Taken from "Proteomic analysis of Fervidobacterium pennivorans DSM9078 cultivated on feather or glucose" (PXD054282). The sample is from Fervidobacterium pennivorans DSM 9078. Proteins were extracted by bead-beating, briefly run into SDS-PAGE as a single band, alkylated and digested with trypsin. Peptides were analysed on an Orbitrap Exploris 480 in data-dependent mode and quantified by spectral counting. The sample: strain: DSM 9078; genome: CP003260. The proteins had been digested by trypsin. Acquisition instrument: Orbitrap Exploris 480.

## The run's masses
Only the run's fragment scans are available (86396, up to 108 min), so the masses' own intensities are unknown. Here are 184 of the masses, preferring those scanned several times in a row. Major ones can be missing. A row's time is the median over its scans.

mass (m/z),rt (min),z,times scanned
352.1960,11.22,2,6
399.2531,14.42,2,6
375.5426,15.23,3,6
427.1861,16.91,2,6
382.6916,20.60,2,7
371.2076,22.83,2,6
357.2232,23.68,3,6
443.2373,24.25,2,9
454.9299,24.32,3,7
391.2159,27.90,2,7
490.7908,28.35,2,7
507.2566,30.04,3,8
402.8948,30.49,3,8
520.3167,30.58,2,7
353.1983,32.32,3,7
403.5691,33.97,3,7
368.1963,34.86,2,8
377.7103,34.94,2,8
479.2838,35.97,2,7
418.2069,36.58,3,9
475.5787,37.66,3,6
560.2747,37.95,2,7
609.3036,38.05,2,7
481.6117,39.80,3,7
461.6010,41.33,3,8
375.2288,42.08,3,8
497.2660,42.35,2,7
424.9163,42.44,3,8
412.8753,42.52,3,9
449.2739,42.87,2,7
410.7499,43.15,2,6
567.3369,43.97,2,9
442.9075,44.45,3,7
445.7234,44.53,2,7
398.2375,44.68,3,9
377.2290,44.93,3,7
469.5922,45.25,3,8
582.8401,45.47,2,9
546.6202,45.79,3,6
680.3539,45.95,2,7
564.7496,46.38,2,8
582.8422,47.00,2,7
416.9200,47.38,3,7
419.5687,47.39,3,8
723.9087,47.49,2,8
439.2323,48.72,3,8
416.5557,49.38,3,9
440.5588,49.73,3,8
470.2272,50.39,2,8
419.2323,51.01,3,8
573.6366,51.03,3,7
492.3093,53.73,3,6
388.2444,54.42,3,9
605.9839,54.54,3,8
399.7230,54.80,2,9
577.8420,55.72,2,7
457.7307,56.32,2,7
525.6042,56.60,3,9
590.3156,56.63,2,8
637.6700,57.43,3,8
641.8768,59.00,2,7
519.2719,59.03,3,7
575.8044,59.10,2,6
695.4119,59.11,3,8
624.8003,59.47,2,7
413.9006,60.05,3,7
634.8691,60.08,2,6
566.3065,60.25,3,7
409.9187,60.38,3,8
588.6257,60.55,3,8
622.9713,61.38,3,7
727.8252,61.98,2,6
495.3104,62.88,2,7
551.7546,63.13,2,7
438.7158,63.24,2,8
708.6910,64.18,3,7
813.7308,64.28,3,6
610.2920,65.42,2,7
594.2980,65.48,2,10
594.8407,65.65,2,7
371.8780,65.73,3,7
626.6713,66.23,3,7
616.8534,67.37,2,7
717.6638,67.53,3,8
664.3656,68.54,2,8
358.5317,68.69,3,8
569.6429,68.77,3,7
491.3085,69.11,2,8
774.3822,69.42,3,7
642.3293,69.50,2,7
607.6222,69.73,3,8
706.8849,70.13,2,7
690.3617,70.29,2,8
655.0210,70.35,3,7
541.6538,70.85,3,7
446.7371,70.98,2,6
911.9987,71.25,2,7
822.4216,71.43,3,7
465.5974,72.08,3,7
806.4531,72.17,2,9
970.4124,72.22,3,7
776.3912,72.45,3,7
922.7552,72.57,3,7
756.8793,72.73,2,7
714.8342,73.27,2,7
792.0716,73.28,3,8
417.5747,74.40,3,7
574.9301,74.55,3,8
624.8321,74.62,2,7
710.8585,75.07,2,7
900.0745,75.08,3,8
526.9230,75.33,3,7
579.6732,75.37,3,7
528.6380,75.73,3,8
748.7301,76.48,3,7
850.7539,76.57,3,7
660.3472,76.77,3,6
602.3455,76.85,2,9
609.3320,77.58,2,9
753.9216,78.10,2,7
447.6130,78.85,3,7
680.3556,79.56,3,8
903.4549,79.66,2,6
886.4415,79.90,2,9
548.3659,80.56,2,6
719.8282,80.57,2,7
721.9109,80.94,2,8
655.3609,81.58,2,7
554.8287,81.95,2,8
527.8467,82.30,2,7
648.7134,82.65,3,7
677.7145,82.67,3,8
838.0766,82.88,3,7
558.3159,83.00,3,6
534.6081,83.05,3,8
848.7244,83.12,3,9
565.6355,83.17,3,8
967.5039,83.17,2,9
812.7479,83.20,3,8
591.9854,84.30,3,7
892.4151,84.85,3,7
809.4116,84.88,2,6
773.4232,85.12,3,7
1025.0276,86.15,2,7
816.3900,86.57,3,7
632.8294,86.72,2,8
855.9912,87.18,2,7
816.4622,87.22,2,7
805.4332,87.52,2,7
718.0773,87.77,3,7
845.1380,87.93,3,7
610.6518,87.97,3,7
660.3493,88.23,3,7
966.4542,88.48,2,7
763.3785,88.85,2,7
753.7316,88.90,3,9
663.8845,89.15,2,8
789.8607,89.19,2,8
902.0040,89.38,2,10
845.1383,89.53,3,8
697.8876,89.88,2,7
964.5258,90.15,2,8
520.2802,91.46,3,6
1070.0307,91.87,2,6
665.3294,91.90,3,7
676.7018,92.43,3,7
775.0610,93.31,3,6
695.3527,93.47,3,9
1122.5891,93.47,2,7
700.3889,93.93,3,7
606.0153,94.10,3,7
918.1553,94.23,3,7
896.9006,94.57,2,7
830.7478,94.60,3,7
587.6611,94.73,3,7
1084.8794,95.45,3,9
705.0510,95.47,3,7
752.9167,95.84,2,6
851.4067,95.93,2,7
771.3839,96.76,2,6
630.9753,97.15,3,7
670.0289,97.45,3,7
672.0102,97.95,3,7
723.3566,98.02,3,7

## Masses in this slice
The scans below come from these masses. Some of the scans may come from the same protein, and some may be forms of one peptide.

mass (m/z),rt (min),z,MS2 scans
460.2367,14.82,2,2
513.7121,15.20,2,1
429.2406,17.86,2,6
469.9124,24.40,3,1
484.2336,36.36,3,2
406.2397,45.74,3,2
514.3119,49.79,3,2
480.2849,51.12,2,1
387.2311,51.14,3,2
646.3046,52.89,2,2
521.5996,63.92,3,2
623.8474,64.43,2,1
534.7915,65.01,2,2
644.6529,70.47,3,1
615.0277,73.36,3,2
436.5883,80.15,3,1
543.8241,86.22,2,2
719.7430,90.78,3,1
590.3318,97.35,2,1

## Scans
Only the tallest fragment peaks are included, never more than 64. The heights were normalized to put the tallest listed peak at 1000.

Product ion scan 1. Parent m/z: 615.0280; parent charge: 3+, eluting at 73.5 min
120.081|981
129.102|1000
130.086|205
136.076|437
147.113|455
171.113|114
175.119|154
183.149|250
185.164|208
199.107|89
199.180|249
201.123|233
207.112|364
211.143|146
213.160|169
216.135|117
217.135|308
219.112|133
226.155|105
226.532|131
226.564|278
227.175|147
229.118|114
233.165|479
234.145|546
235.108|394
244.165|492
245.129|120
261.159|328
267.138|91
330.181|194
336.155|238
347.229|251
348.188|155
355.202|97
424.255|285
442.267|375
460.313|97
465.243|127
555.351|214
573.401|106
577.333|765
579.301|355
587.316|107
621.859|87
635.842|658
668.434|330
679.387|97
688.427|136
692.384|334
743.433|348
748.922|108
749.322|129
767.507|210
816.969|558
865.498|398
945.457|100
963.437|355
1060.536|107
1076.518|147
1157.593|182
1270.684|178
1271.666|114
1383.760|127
Possible identities:
1. IPFKDRDVALDIILSK	high
Fragment annotation: 120.08 = Imm-F | 129.10 = y1-H2O | 130.09 = y1-NH3 | 147.11 = y1 | 183.15 = a2 | 211.14 = b2 | 216.14 = y2-H2O | 234.15 = y2 | 347.23 = y3 | 460.31 = y4 | 573.40 = y5 | 577.33 = y15+++ | 635.84 = b11++ | 679.39 = y12++ | 688.43 = y6 | 692.38 = b12++ | 743.43 = y13++ | 748.92 = b13++ | 816.97 = y14++ | 865.50 = y15++ | 1270.68 = b11 | 1383.76 = b12

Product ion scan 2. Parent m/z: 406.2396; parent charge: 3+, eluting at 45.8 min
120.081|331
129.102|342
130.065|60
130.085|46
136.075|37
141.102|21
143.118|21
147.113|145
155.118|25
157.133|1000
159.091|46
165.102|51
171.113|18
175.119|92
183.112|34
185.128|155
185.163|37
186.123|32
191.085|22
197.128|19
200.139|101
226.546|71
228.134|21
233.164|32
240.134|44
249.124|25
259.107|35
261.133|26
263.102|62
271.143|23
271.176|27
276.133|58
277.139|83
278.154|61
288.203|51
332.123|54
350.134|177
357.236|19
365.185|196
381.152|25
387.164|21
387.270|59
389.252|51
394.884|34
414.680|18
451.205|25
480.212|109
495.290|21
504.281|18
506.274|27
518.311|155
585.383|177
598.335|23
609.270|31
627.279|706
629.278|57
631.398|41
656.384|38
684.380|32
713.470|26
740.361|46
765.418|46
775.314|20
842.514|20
Possible identities:
1. NLFEKPVTIR	high
Fragment annotation: 120.08 = Imm-F | 175.12 = y1 | 186.12 = y3-H2O++ | 200.14 = a2 | 228.13 = b2 | 271.18 = y2-NH3 | 288.20 = y2 | 357.24 = y6++ | 389.25 = y3 | 495.29 = y8++ | 585.38 = y5 | 713.47 = y6 | 842.51 = y7
Looks chimeric with: AIFDSMK, charge 2, m/z 406.20; its peaks: 147.11 = y1 | 185.13 = b2 | 278.15 = y2 | 365.19 = y3 | 480.21 = y4 | 627.28 = y5 | 740.36 = y6

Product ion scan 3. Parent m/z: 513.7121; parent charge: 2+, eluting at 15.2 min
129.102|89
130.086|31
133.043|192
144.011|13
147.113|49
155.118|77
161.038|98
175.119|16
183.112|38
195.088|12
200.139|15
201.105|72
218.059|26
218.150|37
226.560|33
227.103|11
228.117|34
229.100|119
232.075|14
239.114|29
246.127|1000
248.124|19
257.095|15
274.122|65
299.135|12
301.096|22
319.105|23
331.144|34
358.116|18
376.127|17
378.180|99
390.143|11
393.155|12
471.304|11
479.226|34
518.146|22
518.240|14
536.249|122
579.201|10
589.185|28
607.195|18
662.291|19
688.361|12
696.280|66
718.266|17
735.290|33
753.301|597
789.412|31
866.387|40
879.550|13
Possible identities:
1. C[+57.0215]IGC[+57.0215]GTC[+57.0215]AK	high
Fragment annotation: 129.10 = y1-H2O | 130.09 = y1-NH3 | 133.04 = a1 | 147.11 = y1 | 200.14 = y2-H2O | 218.06 = internal-GC[+57.0215] | 218.15 = y2 | 232.08 = internal-C[+57.0215]A | 246.13 = a2 | 274.12 = b2 | 301.10 = internal-C[+57.0215]GT-H2O | 319.11 = internal-C[+57.0215]GT | 331.14 = b3 | 376.13 = internal-GC[+57.0215]GT | 378.18 = y3 | 390.14 = internal-GTC[+57.0215]A | 479.23 = y4 | 518.24 = y5-H2O | 536.25 = y5 | 696.28 = y6 | 735.29 = y7-H2O | 753.30 = y7 | 866.39 = y8

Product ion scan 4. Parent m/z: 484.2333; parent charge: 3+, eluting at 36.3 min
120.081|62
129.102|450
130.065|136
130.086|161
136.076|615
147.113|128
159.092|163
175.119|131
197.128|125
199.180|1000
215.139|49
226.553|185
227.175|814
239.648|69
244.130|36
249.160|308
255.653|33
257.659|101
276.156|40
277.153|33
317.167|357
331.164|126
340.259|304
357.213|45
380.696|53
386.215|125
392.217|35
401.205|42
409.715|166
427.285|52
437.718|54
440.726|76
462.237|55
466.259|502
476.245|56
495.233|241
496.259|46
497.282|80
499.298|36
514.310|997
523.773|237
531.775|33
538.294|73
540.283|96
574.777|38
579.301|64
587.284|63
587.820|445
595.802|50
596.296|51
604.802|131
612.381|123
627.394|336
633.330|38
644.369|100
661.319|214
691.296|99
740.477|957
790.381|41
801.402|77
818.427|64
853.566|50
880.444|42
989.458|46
Possible identities:
1. YRGFHVNDWEK	high
Fragment annotation: 120.08 = Imm-F | 129.10 = y1-H2O | 130.09 = y1-NH3 | 136.08 = Imm-Y | 147.11 = y1 | 159.09 = Imm-W | 276.16 = y2 | 331.16 = b5++ | 380.70 = b6++ | 437.72 = b7++ | 462.24 = y3 | 495.23 = b8++ | 661.32 = b5 | 691.30 = y5 | 790.38 = y6 | 989.46 = b8
Looks chimeric with: LILIPNRK, charge 2, m/z 483.83; its peaks: 227.18 = b2 | 340.26 = b3 | 514.31 = y4 | 627.39 = y5 | 740.48 = y6 | 853.57 = y7

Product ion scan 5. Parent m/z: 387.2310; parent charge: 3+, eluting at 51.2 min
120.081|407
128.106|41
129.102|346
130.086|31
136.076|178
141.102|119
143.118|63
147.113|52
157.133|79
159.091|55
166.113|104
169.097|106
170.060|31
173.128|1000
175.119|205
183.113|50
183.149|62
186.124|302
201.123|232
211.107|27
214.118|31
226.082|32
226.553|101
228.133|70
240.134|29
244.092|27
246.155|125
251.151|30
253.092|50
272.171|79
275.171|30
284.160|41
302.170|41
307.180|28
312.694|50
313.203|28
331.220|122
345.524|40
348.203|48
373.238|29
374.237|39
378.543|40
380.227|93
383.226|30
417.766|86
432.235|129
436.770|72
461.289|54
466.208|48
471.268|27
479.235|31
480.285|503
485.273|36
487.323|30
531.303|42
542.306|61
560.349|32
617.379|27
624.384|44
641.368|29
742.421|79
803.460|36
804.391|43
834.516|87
Possible identities:
1. SLSLTVLDRR	high
Fragment annotation: 166.11 = y2++ | 173.13 = a2 | 175.12 = y1 | 183.11 = b2-H2O | 201.12 = b2 | 284.16 = internal-SLT-H2O | 302.17 = internal-SLT | 331.22 = y2 | 380.23 = y6++ | 383.23 = b4-H2O | 436.77 = y7++ | 480.29 = y8++ | 542.31 = y4-NH3 | 641.37 = y5-NH3 | 742.42 = y6-NH3

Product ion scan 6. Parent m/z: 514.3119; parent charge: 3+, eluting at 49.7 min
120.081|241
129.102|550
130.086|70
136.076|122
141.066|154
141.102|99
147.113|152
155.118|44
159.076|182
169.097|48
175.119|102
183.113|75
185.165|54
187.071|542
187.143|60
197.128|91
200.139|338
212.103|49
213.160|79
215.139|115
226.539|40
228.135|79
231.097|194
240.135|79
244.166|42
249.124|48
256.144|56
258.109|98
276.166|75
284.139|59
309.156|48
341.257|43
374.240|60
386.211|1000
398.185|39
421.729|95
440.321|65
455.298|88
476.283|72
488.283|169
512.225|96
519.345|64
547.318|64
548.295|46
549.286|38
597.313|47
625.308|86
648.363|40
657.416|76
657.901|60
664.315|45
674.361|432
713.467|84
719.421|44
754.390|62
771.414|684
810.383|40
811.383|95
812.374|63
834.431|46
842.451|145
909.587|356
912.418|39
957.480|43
Compared with scan 2, the neutral mass is about 324.22 Da heavier. Shared peaks include that scan's b2. Shifted by that mass, divided by the ion's charge: that scan's y3 to 713.47 (y6 here), y5 to 909.59 (y8 here), y6++ to 519.35 (y9++ here).
Possible identities:
1. NLFEKPVTIRVPK	high
Fragment annotation: 120.08 = Imm-F | 129.10 = y1-H2O | 130.09 = y1-NH3 | 147.11 = y1 | 200.14 = a2 | 228.14 = b2 | 244.17 = y2 | 455.30 = y8++ | 519.35 = y9++ | 713.47 = y6 | 909.59 = y8
Looks chimeric with: ADAPWNNLK, charge 2, m/z 514.76; its peaks: 187.07 = b2 | 258.11 = b3 | 374.24 = y3 | 488.28 = y4 | 674.36 = y5 | 771.41 = y6 | 842.45 = y7 | 957.48 = y8

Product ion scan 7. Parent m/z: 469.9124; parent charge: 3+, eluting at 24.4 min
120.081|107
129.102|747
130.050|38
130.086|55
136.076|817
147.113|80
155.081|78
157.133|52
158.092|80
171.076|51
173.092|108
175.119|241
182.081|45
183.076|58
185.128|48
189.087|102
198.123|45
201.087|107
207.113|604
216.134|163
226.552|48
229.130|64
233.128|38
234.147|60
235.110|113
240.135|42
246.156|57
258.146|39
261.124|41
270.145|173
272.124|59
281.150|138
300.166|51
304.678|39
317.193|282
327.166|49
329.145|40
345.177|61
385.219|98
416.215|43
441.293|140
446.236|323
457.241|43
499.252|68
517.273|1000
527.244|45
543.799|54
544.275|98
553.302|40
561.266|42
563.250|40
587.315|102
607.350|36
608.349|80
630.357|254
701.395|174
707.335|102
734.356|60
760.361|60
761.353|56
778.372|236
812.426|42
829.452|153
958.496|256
Possible identities:
1. AYSKEQAIAEAAR	high
Fragment annotation: 136.08 = Imm-Y | 157.13 = internal-AI-CO | 158.09 = y1-NH3 | 173.09 = internal-AE-CO | 175.12 = y1 | 183.08 = internal-AE-H2O | 185.13 = internal-AI | 198.12 = internal-SK-H2O | 201.09 = internal-AE | 207.11 = a2 | 216.13 = internal-SK | 229.13 = y2-NH3 | 235.11 = b2 | 240.14 = internal-KE-H2O | 246.16 = y2 | 258.15 = internal-KE | 272.12 = internal-AEA | 300.17 = y3-NH3 | 317.19 = y3 | 327.17 = internal-SKE-H2O | 329.15 = internal-EQA | 345.18 = internal-SKE | 446.24 = y4 | 457.24 = internal-KEQA | 517.27 = y5 | 543.80 = y10++ | 561.27 = b5-H2O | 587.32 = y11++ | 630.36 = y6 | 701.40 = y7 | 707.34 = b6 | 760.36 = b7-H2O | 761.35 = b7-NH3 | 778.37 = b7 | 812.43 = y8-NH3 | 829.45 = y8 | 958.50 = y9

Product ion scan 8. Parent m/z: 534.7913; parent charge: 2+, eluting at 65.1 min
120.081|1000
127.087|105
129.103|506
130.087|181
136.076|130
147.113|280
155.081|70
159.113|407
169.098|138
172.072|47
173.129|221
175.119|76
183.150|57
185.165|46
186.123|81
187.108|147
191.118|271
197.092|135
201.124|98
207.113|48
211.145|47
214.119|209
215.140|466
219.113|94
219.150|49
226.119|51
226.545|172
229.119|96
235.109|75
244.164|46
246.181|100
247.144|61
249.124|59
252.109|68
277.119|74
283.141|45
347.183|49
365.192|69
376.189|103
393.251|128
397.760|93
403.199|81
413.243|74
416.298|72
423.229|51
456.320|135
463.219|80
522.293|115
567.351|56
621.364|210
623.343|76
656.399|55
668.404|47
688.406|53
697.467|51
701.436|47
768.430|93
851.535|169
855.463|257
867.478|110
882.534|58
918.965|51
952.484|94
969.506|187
Possible identities:
1. VNSFVEFVK	high
Fragment annotation: 120.08 = Imm-F | 129.10 = y1-H2O | 130.09 = y1-NH3 | 147.11 = y1 | 186.12 = a2 | 197.09 = b2-NH3 | 214.12 = b2 | 246.18 = y2 | 283.14 = b3-H2O | 376.19 = internal-FVE | 393.25 = y3 | 463.22 = internal-SFVE | 522.29 = y4 | 621.36 = y5 | 768.43 = y6 | 855.46 = y7 | 952.48 = y8-NH3 | 969.51 = y8

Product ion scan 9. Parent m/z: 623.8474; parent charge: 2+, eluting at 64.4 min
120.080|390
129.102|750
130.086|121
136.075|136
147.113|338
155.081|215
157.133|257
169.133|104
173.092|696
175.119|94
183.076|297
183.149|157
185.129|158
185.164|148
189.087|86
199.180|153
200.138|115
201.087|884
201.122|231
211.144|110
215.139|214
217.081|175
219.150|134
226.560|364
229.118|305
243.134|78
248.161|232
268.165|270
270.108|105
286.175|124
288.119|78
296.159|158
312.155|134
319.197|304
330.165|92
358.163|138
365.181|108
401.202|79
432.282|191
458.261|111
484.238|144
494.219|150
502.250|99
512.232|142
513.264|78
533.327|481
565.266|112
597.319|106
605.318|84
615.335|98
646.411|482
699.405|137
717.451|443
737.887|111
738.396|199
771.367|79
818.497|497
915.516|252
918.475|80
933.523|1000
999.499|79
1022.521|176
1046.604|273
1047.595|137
Possible identities:
1. EAIDTAITLATK	high
Fragment annotation: 129.10 = y1-H2O | 130.09 = y1-NH3 | 147.11 = y1 | 157.13 = internal-AI-CO | 173.09 = a2 | 183.08 = b2-H2O | 185.13 = internal-AI | 189.09 = internal-DT-CO | 201.09 = b2 | 201.12 = internal-ID-CO | 215.14 = internal-IT | 217.08 = internal-DT | 229.12 = internal-ID | 248.16 = y2 | 270.11 = internal-DTA-H2O | 286.18 = a3 | 288.12 = internal-DTA | 296.16 = b3-H2O | 312.16 = internal-IDT-H2O | 319.20 = y3 | 330.17 = internal-IDT | 401.20 = internal-AIDT | 432.28 = y4 | 458.26 = y9-H2O++ | 512.23 = b5-H2O | 533.33 = y5 | 615.34 = prec-NH3++ | 646.41 = y6 | 717.45 = y7 | 818.50 = y8 | 915.52 = y9-H2O | 933.52 = y9 | 1046.60 = y10

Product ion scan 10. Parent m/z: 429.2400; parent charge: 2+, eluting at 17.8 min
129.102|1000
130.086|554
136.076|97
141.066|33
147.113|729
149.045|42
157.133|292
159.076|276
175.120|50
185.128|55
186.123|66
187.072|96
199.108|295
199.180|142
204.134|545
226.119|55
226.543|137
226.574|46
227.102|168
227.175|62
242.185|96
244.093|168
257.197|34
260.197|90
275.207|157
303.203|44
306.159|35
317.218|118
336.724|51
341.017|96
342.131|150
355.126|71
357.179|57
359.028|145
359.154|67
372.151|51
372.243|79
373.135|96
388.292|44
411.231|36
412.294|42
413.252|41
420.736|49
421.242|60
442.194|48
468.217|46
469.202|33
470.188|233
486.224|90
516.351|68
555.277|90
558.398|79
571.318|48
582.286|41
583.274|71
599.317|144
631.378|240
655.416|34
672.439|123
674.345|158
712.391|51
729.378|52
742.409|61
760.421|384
Possible identities: no confident match

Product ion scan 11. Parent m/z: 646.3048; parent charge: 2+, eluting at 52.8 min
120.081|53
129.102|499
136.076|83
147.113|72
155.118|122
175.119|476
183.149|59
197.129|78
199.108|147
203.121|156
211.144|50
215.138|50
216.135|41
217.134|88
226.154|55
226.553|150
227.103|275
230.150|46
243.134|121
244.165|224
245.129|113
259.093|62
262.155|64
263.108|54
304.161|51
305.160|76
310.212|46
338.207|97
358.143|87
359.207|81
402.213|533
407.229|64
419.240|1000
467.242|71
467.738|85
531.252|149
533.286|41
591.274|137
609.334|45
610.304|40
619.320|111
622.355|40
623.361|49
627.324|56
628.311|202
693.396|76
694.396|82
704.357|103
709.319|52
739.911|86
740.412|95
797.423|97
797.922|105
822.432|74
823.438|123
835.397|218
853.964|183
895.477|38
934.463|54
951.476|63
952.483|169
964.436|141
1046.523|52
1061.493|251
Possible identities:
1. VMPEMLSAEER	high
Fragment annotation: 175.12 = y1 | 203.12 = a2 | 304.16 = y2 | 358.14 = internal-MPE | 531.25 = y9++ | 591.27 = y5 | 704.36 = y6 | 835.40 = y7 | 964.44 = y8 | 1061.49 = y9

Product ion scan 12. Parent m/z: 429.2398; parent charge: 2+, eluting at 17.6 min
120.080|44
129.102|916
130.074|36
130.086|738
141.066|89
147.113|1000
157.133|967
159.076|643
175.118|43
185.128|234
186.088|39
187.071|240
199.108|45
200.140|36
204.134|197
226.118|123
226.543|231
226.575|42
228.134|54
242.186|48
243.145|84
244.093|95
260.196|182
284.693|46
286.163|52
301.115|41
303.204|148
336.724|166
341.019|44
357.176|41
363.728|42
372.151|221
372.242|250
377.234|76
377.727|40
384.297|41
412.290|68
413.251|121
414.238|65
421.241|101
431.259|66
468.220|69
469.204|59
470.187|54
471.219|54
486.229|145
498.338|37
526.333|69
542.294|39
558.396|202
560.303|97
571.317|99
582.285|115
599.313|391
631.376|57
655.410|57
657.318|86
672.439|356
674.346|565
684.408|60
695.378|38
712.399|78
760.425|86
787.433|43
Possible identities: not identified
Some peaks fit a peptide that may have been co-isolated: DANKGLIK, charge 2, m/z 429.76; its peaks: 147.11 = y1 | 187.07 = b2 | 260.20 = y2 | 301.12 = b3 | 486.23 = b5 | 558.40 = y5 | 599.31 = b6 | 672.44 = y6 | 712.40 = b7

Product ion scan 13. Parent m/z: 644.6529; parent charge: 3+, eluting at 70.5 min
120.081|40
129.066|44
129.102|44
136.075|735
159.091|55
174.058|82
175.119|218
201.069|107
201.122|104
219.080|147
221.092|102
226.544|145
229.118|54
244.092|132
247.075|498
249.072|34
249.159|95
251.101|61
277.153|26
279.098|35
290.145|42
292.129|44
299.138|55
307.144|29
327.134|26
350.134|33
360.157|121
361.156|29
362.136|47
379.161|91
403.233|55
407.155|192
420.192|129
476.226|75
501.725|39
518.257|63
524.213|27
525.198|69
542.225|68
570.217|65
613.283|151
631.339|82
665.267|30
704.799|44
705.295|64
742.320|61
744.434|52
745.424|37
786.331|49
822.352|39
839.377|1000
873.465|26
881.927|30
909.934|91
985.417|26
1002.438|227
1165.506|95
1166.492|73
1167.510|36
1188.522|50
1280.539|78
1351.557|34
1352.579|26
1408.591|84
Possible identities:
1. IGWTRDENSELLDLDR	fairly high
Fragment annotation: 159.09 = Imm-W | 175.12 = y1 | 290.15 = y2 | 403.23 = y3 | 518.26 = y4 | 631.34 = y5 | 873.47 = y7 | 909.93 = y15++ | 1188.52 = b10
Looks chimeric with: MDIYGADYYPEHWDR, charge 3, m/z 644.27; its peaks: 247.08 = b2 | 360.16 = b3 | 476.23 = y3 | 613.28 = y4 | 839.38 = y6 | 1002.44 = y7 | 1165.51 = y8 | 1280.54 = y9 | 1408.59 = y11

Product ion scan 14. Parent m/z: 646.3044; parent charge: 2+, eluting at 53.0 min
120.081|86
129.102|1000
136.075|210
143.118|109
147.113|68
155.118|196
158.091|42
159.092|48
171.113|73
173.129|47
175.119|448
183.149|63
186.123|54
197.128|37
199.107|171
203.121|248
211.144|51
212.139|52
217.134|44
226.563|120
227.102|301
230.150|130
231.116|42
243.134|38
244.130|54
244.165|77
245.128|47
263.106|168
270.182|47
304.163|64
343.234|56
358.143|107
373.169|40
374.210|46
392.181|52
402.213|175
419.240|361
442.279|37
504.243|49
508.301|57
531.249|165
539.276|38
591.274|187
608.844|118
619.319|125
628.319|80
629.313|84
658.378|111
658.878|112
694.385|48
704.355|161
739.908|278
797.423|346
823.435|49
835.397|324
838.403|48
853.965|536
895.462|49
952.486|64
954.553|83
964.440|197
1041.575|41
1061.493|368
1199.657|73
The same precursor as scan 11 and at about the same time. Recurring here: that scan's y1, y2, y5, y6, y7, y8, y9 and y9++.
Possible identities:
1. VMPEMLSAEER	high
Fragment annotation: 158.09 = y1-NH3 | 175.12 = y1 | 203.12 = a2 | 231.12 = b2 | 304.16 = y2 | 358.14 = internal-MPE | 504.24 = y4 | 531.25 = y9++ | 591.27 = y5 | 704.36 = y6 | 835.40 = y7 | 964.44 = y8 | 1061.49 = y9

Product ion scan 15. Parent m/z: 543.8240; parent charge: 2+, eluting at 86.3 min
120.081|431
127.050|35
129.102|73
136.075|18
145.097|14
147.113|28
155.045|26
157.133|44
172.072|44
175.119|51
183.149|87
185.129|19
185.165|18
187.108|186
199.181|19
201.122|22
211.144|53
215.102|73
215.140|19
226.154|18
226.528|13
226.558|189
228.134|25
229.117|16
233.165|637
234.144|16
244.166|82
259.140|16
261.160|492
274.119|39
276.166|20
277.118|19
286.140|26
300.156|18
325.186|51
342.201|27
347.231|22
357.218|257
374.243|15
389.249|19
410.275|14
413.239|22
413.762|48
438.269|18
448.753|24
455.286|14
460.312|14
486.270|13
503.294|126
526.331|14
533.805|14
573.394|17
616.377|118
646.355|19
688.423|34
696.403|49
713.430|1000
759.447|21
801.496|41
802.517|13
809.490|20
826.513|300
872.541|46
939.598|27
Relative to scan 1, this peptide measures about 756.43 Da lighter. Recurring here: that scan's y1, y2, y3, y4, y5 and y6.
Possible identities:
1. DVALDIILSK	fairly high
Fragment annotation: 129.10 = y1-H2O | 147.11 = y1 | 187.11 = a2 | 215.10 = b2 | 234.14 = y2 | 286.14 = b3 | 347.23 = y3 | 460.31 = y4 | 573.39 = y5 | 688.42 = y6 | 801.50 = y7 | 872.54 = y8
Looks chimeric with: FLLPLNITR, charge 2, m/z 543.84; its peaks: 175.12 = y1 | 261.16 = b2 | 276.17 = y2 | 374.24 = b3 | 389.25 = y3 | 503.29 = y4 | 616.38 = y5 | 713.43 = y6 | 826.51 = y7 | 939.60 = y8

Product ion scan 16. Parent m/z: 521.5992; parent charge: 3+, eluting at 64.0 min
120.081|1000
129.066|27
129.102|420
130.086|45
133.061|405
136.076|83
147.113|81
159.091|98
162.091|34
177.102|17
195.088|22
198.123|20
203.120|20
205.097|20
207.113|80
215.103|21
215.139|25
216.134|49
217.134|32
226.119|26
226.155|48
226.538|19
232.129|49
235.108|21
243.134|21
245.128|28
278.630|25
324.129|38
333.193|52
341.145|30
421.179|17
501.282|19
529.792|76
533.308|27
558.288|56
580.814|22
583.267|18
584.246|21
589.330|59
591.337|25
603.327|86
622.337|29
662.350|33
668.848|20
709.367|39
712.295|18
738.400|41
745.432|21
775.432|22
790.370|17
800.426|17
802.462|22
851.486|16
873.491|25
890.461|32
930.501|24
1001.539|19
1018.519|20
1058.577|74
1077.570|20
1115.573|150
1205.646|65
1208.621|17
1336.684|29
Possible identities:
1. GHEPYQIFTETLK	high
Fragment annotation: 120.08 = Imm-F | 129.10 = y1-H2O | 130.09 = y1-NH3 | 136.08 = Imm-Y | 147.11 = y1 | 195.09 = b2 | 324.13 = b3 | 421.18 = b4 | 584.25 = b5 | 591.34 = y5 | 712.30 = b6 | 738.40 = y6 | 851.49 = y7
Looks chimeric with: FSSKPQDIESLWK, charge 3, m/z 522.27; its peaks: 235.11 = b2 | 333.19 = y2 | 533.31 = y4 | 662.35 = y5 | 775.43 = y6 | 790.37 = b7 | 890.46 = y7 | 1018.52 = y8 | 1115.57 = y9

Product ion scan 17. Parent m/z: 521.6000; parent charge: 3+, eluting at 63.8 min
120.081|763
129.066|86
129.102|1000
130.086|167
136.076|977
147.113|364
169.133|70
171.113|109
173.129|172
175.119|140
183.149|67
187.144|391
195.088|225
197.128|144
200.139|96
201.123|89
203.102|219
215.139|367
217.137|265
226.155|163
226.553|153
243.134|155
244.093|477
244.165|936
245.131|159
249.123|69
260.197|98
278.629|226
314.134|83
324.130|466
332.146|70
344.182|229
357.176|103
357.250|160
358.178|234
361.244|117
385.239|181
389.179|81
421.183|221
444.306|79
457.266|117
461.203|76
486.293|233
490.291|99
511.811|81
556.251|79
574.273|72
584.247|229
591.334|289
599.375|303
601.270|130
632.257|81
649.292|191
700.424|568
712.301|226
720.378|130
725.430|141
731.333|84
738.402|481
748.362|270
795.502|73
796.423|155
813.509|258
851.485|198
Same precursor as scan 16 and at about the same time. Recurring here: scan 16's b3, b4, b5, b6, y1, y5, y6 and y7.
Possible identities:
1. GHEPYQIFTETLK	high
Fragment annotation: 120.08 = Imm-F | 129.10 = y1-H2O | 130.09 = y1-NH3 | 136.08 = Imm-Y | 147.11 = y1 | 195.09 = b2 | 260.20 = y2 | 314.13 = internal-TET-H2O | 324.13 = b3 | 332.15 = internal-TET | 344.18 = internal-ETL | 361.24 = y3 | 389.18 = internal-PYQ | 421.18 = b4 | 490.29 = y4 | 556.25 = a5 | 584.25 = b5 | 591.33 = y5 | 712.30 = b6 | 738.40 = y6 | 851.49 = y7

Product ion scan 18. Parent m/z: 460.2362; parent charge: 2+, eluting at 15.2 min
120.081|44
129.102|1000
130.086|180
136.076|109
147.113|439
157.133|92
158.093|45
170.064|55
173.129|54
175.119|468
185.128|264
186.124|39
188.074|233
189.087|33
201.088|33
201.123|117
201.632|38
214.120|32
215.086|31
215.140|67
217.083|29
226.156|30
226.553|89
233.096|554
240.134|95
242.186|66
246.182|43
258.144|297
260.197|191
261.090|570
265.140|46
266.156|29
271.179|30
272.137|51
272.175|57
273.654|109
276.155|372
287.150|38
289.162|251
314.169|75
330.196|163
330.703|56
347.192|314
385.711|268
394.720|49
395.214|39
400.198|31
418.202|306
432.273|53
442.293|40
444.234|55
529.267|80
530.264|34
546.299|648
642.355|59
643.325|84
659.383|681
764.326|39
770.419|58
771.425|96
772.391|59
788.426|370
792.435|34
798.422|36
Possible identities:
1. MEIKENR	high
Fragment annotation: 158.09 = y1-NH3 | 175.12 = y1 | 233.10 = a2 | 240.13 = internal-KE-H2O | 242.19 = internal-IK | 258.14 = internal-KE | 261.09 = b2 | 265.14 = y4-NH3++ | 272.14 = y2-NH3 | 273.65 = y4++ | 289.16 = y2 | 330.20 = y5++ | 385.71 = y6-H2O++ | 394.72 = y6++ | 400.20 = y3-H2O | 418.20 = y3 | 529.27 = y4-NH3 | 546.30 = y4 | 642.36 = y5-NH3 | 659.38 = y5 | 770.42 = y6-H2O | 788.43 = y6

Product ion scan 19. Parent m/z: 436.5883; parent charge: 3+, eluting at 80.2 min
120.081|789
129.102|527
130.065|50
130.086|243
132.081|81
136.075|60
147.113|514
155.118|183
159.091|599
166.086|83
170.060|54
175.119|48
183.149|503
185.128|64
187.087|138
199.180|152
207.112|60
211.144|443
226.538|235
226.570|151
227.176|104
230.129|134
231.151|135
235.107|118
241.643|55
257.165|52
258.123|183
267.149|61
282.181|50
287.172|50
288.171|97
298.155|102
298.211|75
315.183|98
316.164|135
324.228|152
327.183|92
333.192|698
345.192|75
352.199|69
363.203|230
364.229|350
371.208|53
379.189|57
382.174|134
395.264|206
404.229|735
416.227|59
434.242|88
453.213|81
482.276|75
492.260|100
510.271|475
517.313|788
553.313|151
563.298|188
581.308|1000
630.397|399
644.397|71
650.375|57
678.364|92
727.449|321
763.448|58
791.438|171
Possible identities:
1. KSFFAPLIAWK	high
Fragment annotation: 120.08 = Imm-F | 129.10 = y1-H2O | 130.09 = y1-NH3 | 147.11 = y1 | 159.09 = Imm-W | 183.15 = internal-PL-CO | 185.13 = internal-IA | 199.18 = internal-LI-CO | 207.11 = internal-SF-CO | 211.14 = internal-PL | 227.18 = internal-LI | 230.13 = internal-AW-CO | 235.11 = internal-SF | 258.12 = internal-AW | 282.18 = internal-APL | 298.21 = internal-LIA | 315.18 = y2-H2O | 316.16 = y2-NH3 | 324.23 = internal-PLI | 333.19 = y2 | 345.19 = b3-H2O | 363.20 = b3 | 364.23 = y6++ | 371.21 = internal-IAW | 382.17 = internal-SFF | 395.26 = internal-APLI | 404.23 = y3 | 453.21 = internal-SFFA | 482.28 = a4 | 492.26 = b4-H2O | 510.27 = b4 | 517.31 = y4 | 553.31 = a5 | 563.30 = b5-H2O | 581.31 = b5 | 630.40 = y5 | 678.36 = b6 | 727.45 = y6 | 763.45 = a7 | 791.44 = b7

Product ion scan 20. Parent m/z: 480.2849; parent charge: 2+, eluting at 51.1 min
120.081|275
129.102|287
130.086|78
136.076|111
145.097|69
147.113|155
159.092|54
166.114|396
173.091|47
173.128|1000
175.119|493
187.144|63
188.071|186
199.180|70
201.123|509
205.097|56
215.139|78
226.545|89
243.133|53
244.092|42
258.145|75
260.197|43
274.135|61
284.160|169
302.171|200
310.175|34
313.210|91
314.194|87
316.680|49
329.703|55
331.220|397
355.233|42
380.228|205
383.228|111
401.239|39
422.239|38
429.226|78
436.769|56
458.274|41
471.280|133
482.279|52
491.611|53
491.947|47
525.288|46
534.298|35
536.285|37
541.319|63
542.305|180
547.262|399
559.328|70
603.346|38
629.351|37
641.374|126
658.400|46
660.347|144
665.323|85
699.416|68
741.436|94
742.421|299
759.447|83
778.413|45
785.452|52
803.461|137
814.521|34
Compared with scan 5, the neutral mass is about 200.12 Da lighter. Recurring here: scan 5's b2, y1, y2, y6++ and y7++.
Possible identities:
1. SLTVLDRR	high
Fragment annotation: 173.13 = a2 | 175.12 = y1 | 187.14 = internal-LT-CO | 201.12 = b2 | 215.14 = internal-LT | 284.16 = b3-H2O | 302.17 = b3 | 313.21 = y2-H2O | 314.19 = y2-NH3 | 329.70 = y5++ | 331.22 = y2 | 380.23 = y6++ | 383.23 = b4-H2O | 401.24 = b4 | 436.77 = y7++ | 471.28 = prec-H2O++ | 541.32 = y4-H2O | 542.31 = y4-NH3 | 559.33 = y4 | 629.35 = b6 | 641.37 = y5-NH3 | 658.40 = y5 | 741.44 = y6-H2O | 742.42 = y6-NH3 | 759.45 = y6 | 785.45 = b7

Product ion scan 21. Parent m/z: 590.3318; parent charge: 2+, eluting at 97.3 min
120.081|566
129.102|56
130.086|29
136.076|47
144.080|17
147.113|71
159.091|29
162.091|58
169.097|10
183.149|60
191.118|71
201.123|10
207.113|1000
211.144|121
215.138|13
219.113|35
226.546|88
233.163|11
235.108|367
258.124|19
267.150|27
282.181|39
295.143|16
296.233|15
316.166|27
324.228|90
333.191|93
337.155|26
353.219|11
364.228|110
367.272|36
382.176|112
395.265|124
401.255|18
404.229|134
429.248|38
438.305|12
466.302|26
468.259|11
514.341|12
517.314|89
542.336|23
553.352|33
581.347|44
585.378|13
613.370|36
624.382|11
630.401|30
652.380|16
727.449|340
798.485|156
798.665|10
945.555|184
Compared with scan 19, the neutral mass is about 128.09 Da lighter. Shared peaks include scan 19's y1, y2, y3, y4, y5, y6 and y6++. Shifted by that mass: scan 19's b3 to 235.11 (b2 here), b4 to 382.18 (b3 here).
Possible identities:
1. SFFAPLIAWK	high
Fragment annotation: 120.08 = Imm-F | 129.10 = y1-H2O | 130.09 = y1-NH3 | 147.11 = y1 | 159.09 = Imm-W | 169.10 = internal-AP | 183.15 = internal-PL-CO | 191.12 = internal-FA-CO | 207.11 = a2 | 211.14 = internal-PL | 219.11 = internal-FA | 235.11 = b2 | 258.12 = internal-AW | 267.15 = internal-FF-CO | 282.18 = internal-APL | 295.14 = internal-FF | 316.17 = y2-NH3 | 324.23 = internal-PLI | 333.19 = y2 | 364.23 = y6++ | 382.18 = b3 | 395.27 = internal-APLI | 404.23 = y3 | 429.25 = internal-FAPL | 517.31 = y4 | 581.35 = internal-PLIAW | 613.37 = y5-NH3 | 630.40 = y5 | 727.45 = y6 | 798.49 = y7 | 945.56 = y8

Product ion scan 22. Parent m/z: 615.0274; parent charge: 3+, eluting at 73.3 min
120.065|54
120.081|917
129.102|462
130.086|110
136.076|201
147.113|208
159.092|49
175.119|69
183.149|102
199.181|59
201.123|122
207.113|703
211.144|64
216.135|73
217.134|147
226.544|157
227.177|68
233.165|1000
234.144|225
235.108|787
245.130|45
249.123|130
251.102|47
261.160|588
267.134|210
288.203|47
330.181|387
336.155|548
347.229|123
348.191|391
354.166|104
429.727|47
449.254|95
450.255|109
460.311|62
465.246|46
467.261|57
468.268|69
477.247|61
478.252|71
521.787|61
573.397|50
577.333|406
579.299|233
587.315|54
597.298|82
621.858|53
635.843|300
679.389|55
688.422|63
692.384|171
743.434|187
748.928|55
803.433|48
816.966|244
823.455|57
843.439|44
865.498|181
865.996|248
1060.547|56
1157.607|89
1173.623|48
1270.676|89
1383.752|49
The same precursor as scan 1 and at about the same time. Shared peaks include scan 1's y4, y5, y6, y12++, y13++, y14++, y15++ and y15+++.
Possible identities:
1. IPFKDRDVALDIILSK	high
Fragment annotation: 120.08 = Imm-F | 129.10 = y1-H2O | 130.09 = y1-NH3 | 147.11 = y1 | 183.15 = a2 | 211.14 = b2 | 216.14 = y2-H2O | 234.14 = y2 | 347.23 = y3 | 460.31 = y4 | 521.79 = b9++ | 573.40 = y5 | 577.33 = y15+++ | 635.84 = b11++ | 679.39 = y12++ | 688.42 = y6 | 692.38 = b12++ | 743.43 = y13++ | 748.93 = b13++ | 816.97 = y14++ | 865.50 = y15++ | 866.00 = y15++ isotope | 1270.68 = b11 | 1383.75 = b12

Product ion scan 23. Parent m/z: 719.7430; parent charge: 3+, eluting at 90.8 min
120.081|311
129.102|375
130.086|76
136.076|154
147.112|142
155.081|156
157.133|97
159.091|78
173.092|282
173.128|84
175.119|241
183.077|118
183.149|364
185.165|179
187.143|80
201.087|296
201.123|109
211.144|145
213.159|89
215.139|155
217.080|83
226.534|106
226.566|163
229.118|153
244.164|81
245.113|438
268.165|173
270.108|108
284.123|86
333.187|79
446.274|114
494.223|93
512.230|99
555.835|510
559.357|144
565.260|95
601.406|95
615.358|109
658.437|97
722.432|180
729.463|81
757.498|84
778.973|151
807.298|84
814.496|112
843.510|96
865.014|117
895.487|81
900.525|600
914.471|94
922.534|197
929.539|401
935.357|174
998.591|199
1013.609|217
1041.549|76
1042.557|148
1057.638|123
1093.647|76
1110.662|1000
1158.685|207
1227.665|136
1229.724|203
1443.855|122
Relative to scan 9, this peptide measures about 910.53 Da heavier. Shared peaks include that scan's b2. Shifted by that mass: that scan's y1 to 1057.64 (y10 here), y2 to 1158.69 (y11 here), y3 to 1229.72 (y12 here), y5 to 1443.86 (y14 here).
Possible identities:
1. EAIDTAITLATKGDVVLITGR	high
Fragment annotation: 173.09 = a2 | 175.12 = y1 | 183.08 = b2-H2O | 201.09 = b2 | 333.19 = y3 | 446.27 = y4 | 512.23 = b5-H2O | 559.36 = y5 | 615.36 = y12++ | 658.44 = y6 | 722.43 = y14++ | 757.50 = y7 | 778.97 = y15++ | 814.50 = y16++ | 865.01 = y17++ | 922.53 = y18++ | 929.54 = y9 | 1057.64 = y10 | 1158.69 = y11 | 1229.72 = y12 | 1443.86 = y14
Looks chimeric with: AC[+57.0215]EM[+15.9949]LADAGIPLGNQTVLLR, charge 3, m/z 720.04; its peaks: 601.41 = y5 | 729.46 = y6 | 807.30 = b7 | 843.51 = y7 | 900.53 = y8 | 935.36 = b9 | 1013.61 = y9 | 1110.66 = y10

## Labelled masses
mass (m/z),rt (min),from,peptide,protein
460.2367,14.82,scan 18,MEIKENR,NADPH-dependent glutamate synthase beta chain-like oxidoreductase (H9UEW4)
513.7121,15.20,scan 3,C[+57.0215]IGC[+57.0215]GTC[+57.0215]AK,NADPH-dependent glutamate synthase beta chain-like oxidoreductase (H9UEW4)
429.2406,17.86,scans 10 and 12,no label,-
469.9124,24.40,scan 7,AYSKEQAIAEAAR,NADPH-dependent glutamate synthase beta chain-like oxidoreductase (H9UEW4)
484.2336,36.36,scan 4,YRGFHVNDWEK,NADPH-dependent glutamate synthase beta chain-like oxidoreductase (H9UEW4)
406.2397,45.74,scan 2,NLFEKPVTIR,NADPH-dependent glutamate synthase beta chain-like oxidoreductase (H9UEW4)
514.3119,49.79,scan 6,NLFEKPVTIRVPK,NADPH-dependent glutamate synthase beta chain-like oxidoreductase (H9UEW4)
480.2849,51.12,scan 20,SLTVLDRR,murE
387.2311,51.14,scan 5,SLSLTVLDRR,murE
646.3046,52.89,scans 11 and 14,VMPEMLSAEER,NADPH-dependent glutamate synthase beta chain-like oxidoreductase (H9UEW4)
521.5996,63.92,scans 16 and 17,GHEPYQIFTETLK,murE
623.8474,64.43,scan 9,EAIDTAITLATK,murE
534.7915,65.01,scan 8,VNSFVEFVK,NADPH-dependent glutamate synthase beta chain-like oxidoreductase (H9UEW4)
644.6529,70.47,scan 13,IGWTRDENSELLDLDR,NADPH-dependent glutamate synthase beta chain-like oxidoreductase (H9UEW4)
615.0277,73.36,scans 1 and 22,IPFKDRDVALDIILSK,murE
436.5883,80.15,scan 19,KSFFAPLIAWK,NADPH-dependent glutamate synthase beta chain-like oxidoreductase (H9UEW4)
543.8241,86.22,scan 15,DVALDIILSK,murE
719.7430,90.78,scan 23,EAIDTAITLATKGDVVLITGR,murE
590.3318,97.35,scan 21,SFFAPLIAWK,NADPH-dependent glutamate synthase beta chain-like oxidoreductase (H9UEW4)

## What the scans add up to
- Scans 1, 5, 9, 15, 16, 17, 20, 22 and 23: 7 peptides of UDP-N-acetylmuramyl-tripeptide synthetase (murE, H9UAV4). These scans cover residues 429-488 of its 499 residues.
- Scans 2, 3, 4, 6, 7, 8, 11, 13, 14, 18, 19 and 21: 11 peptides of NADPH-dependent glutamate synthase beta chain-like oxidoreductase (Ferpe_2010, H9UEW4). These scans cover residues 1-7, 13-36, 45-64 and 147-195 of its 624 residues.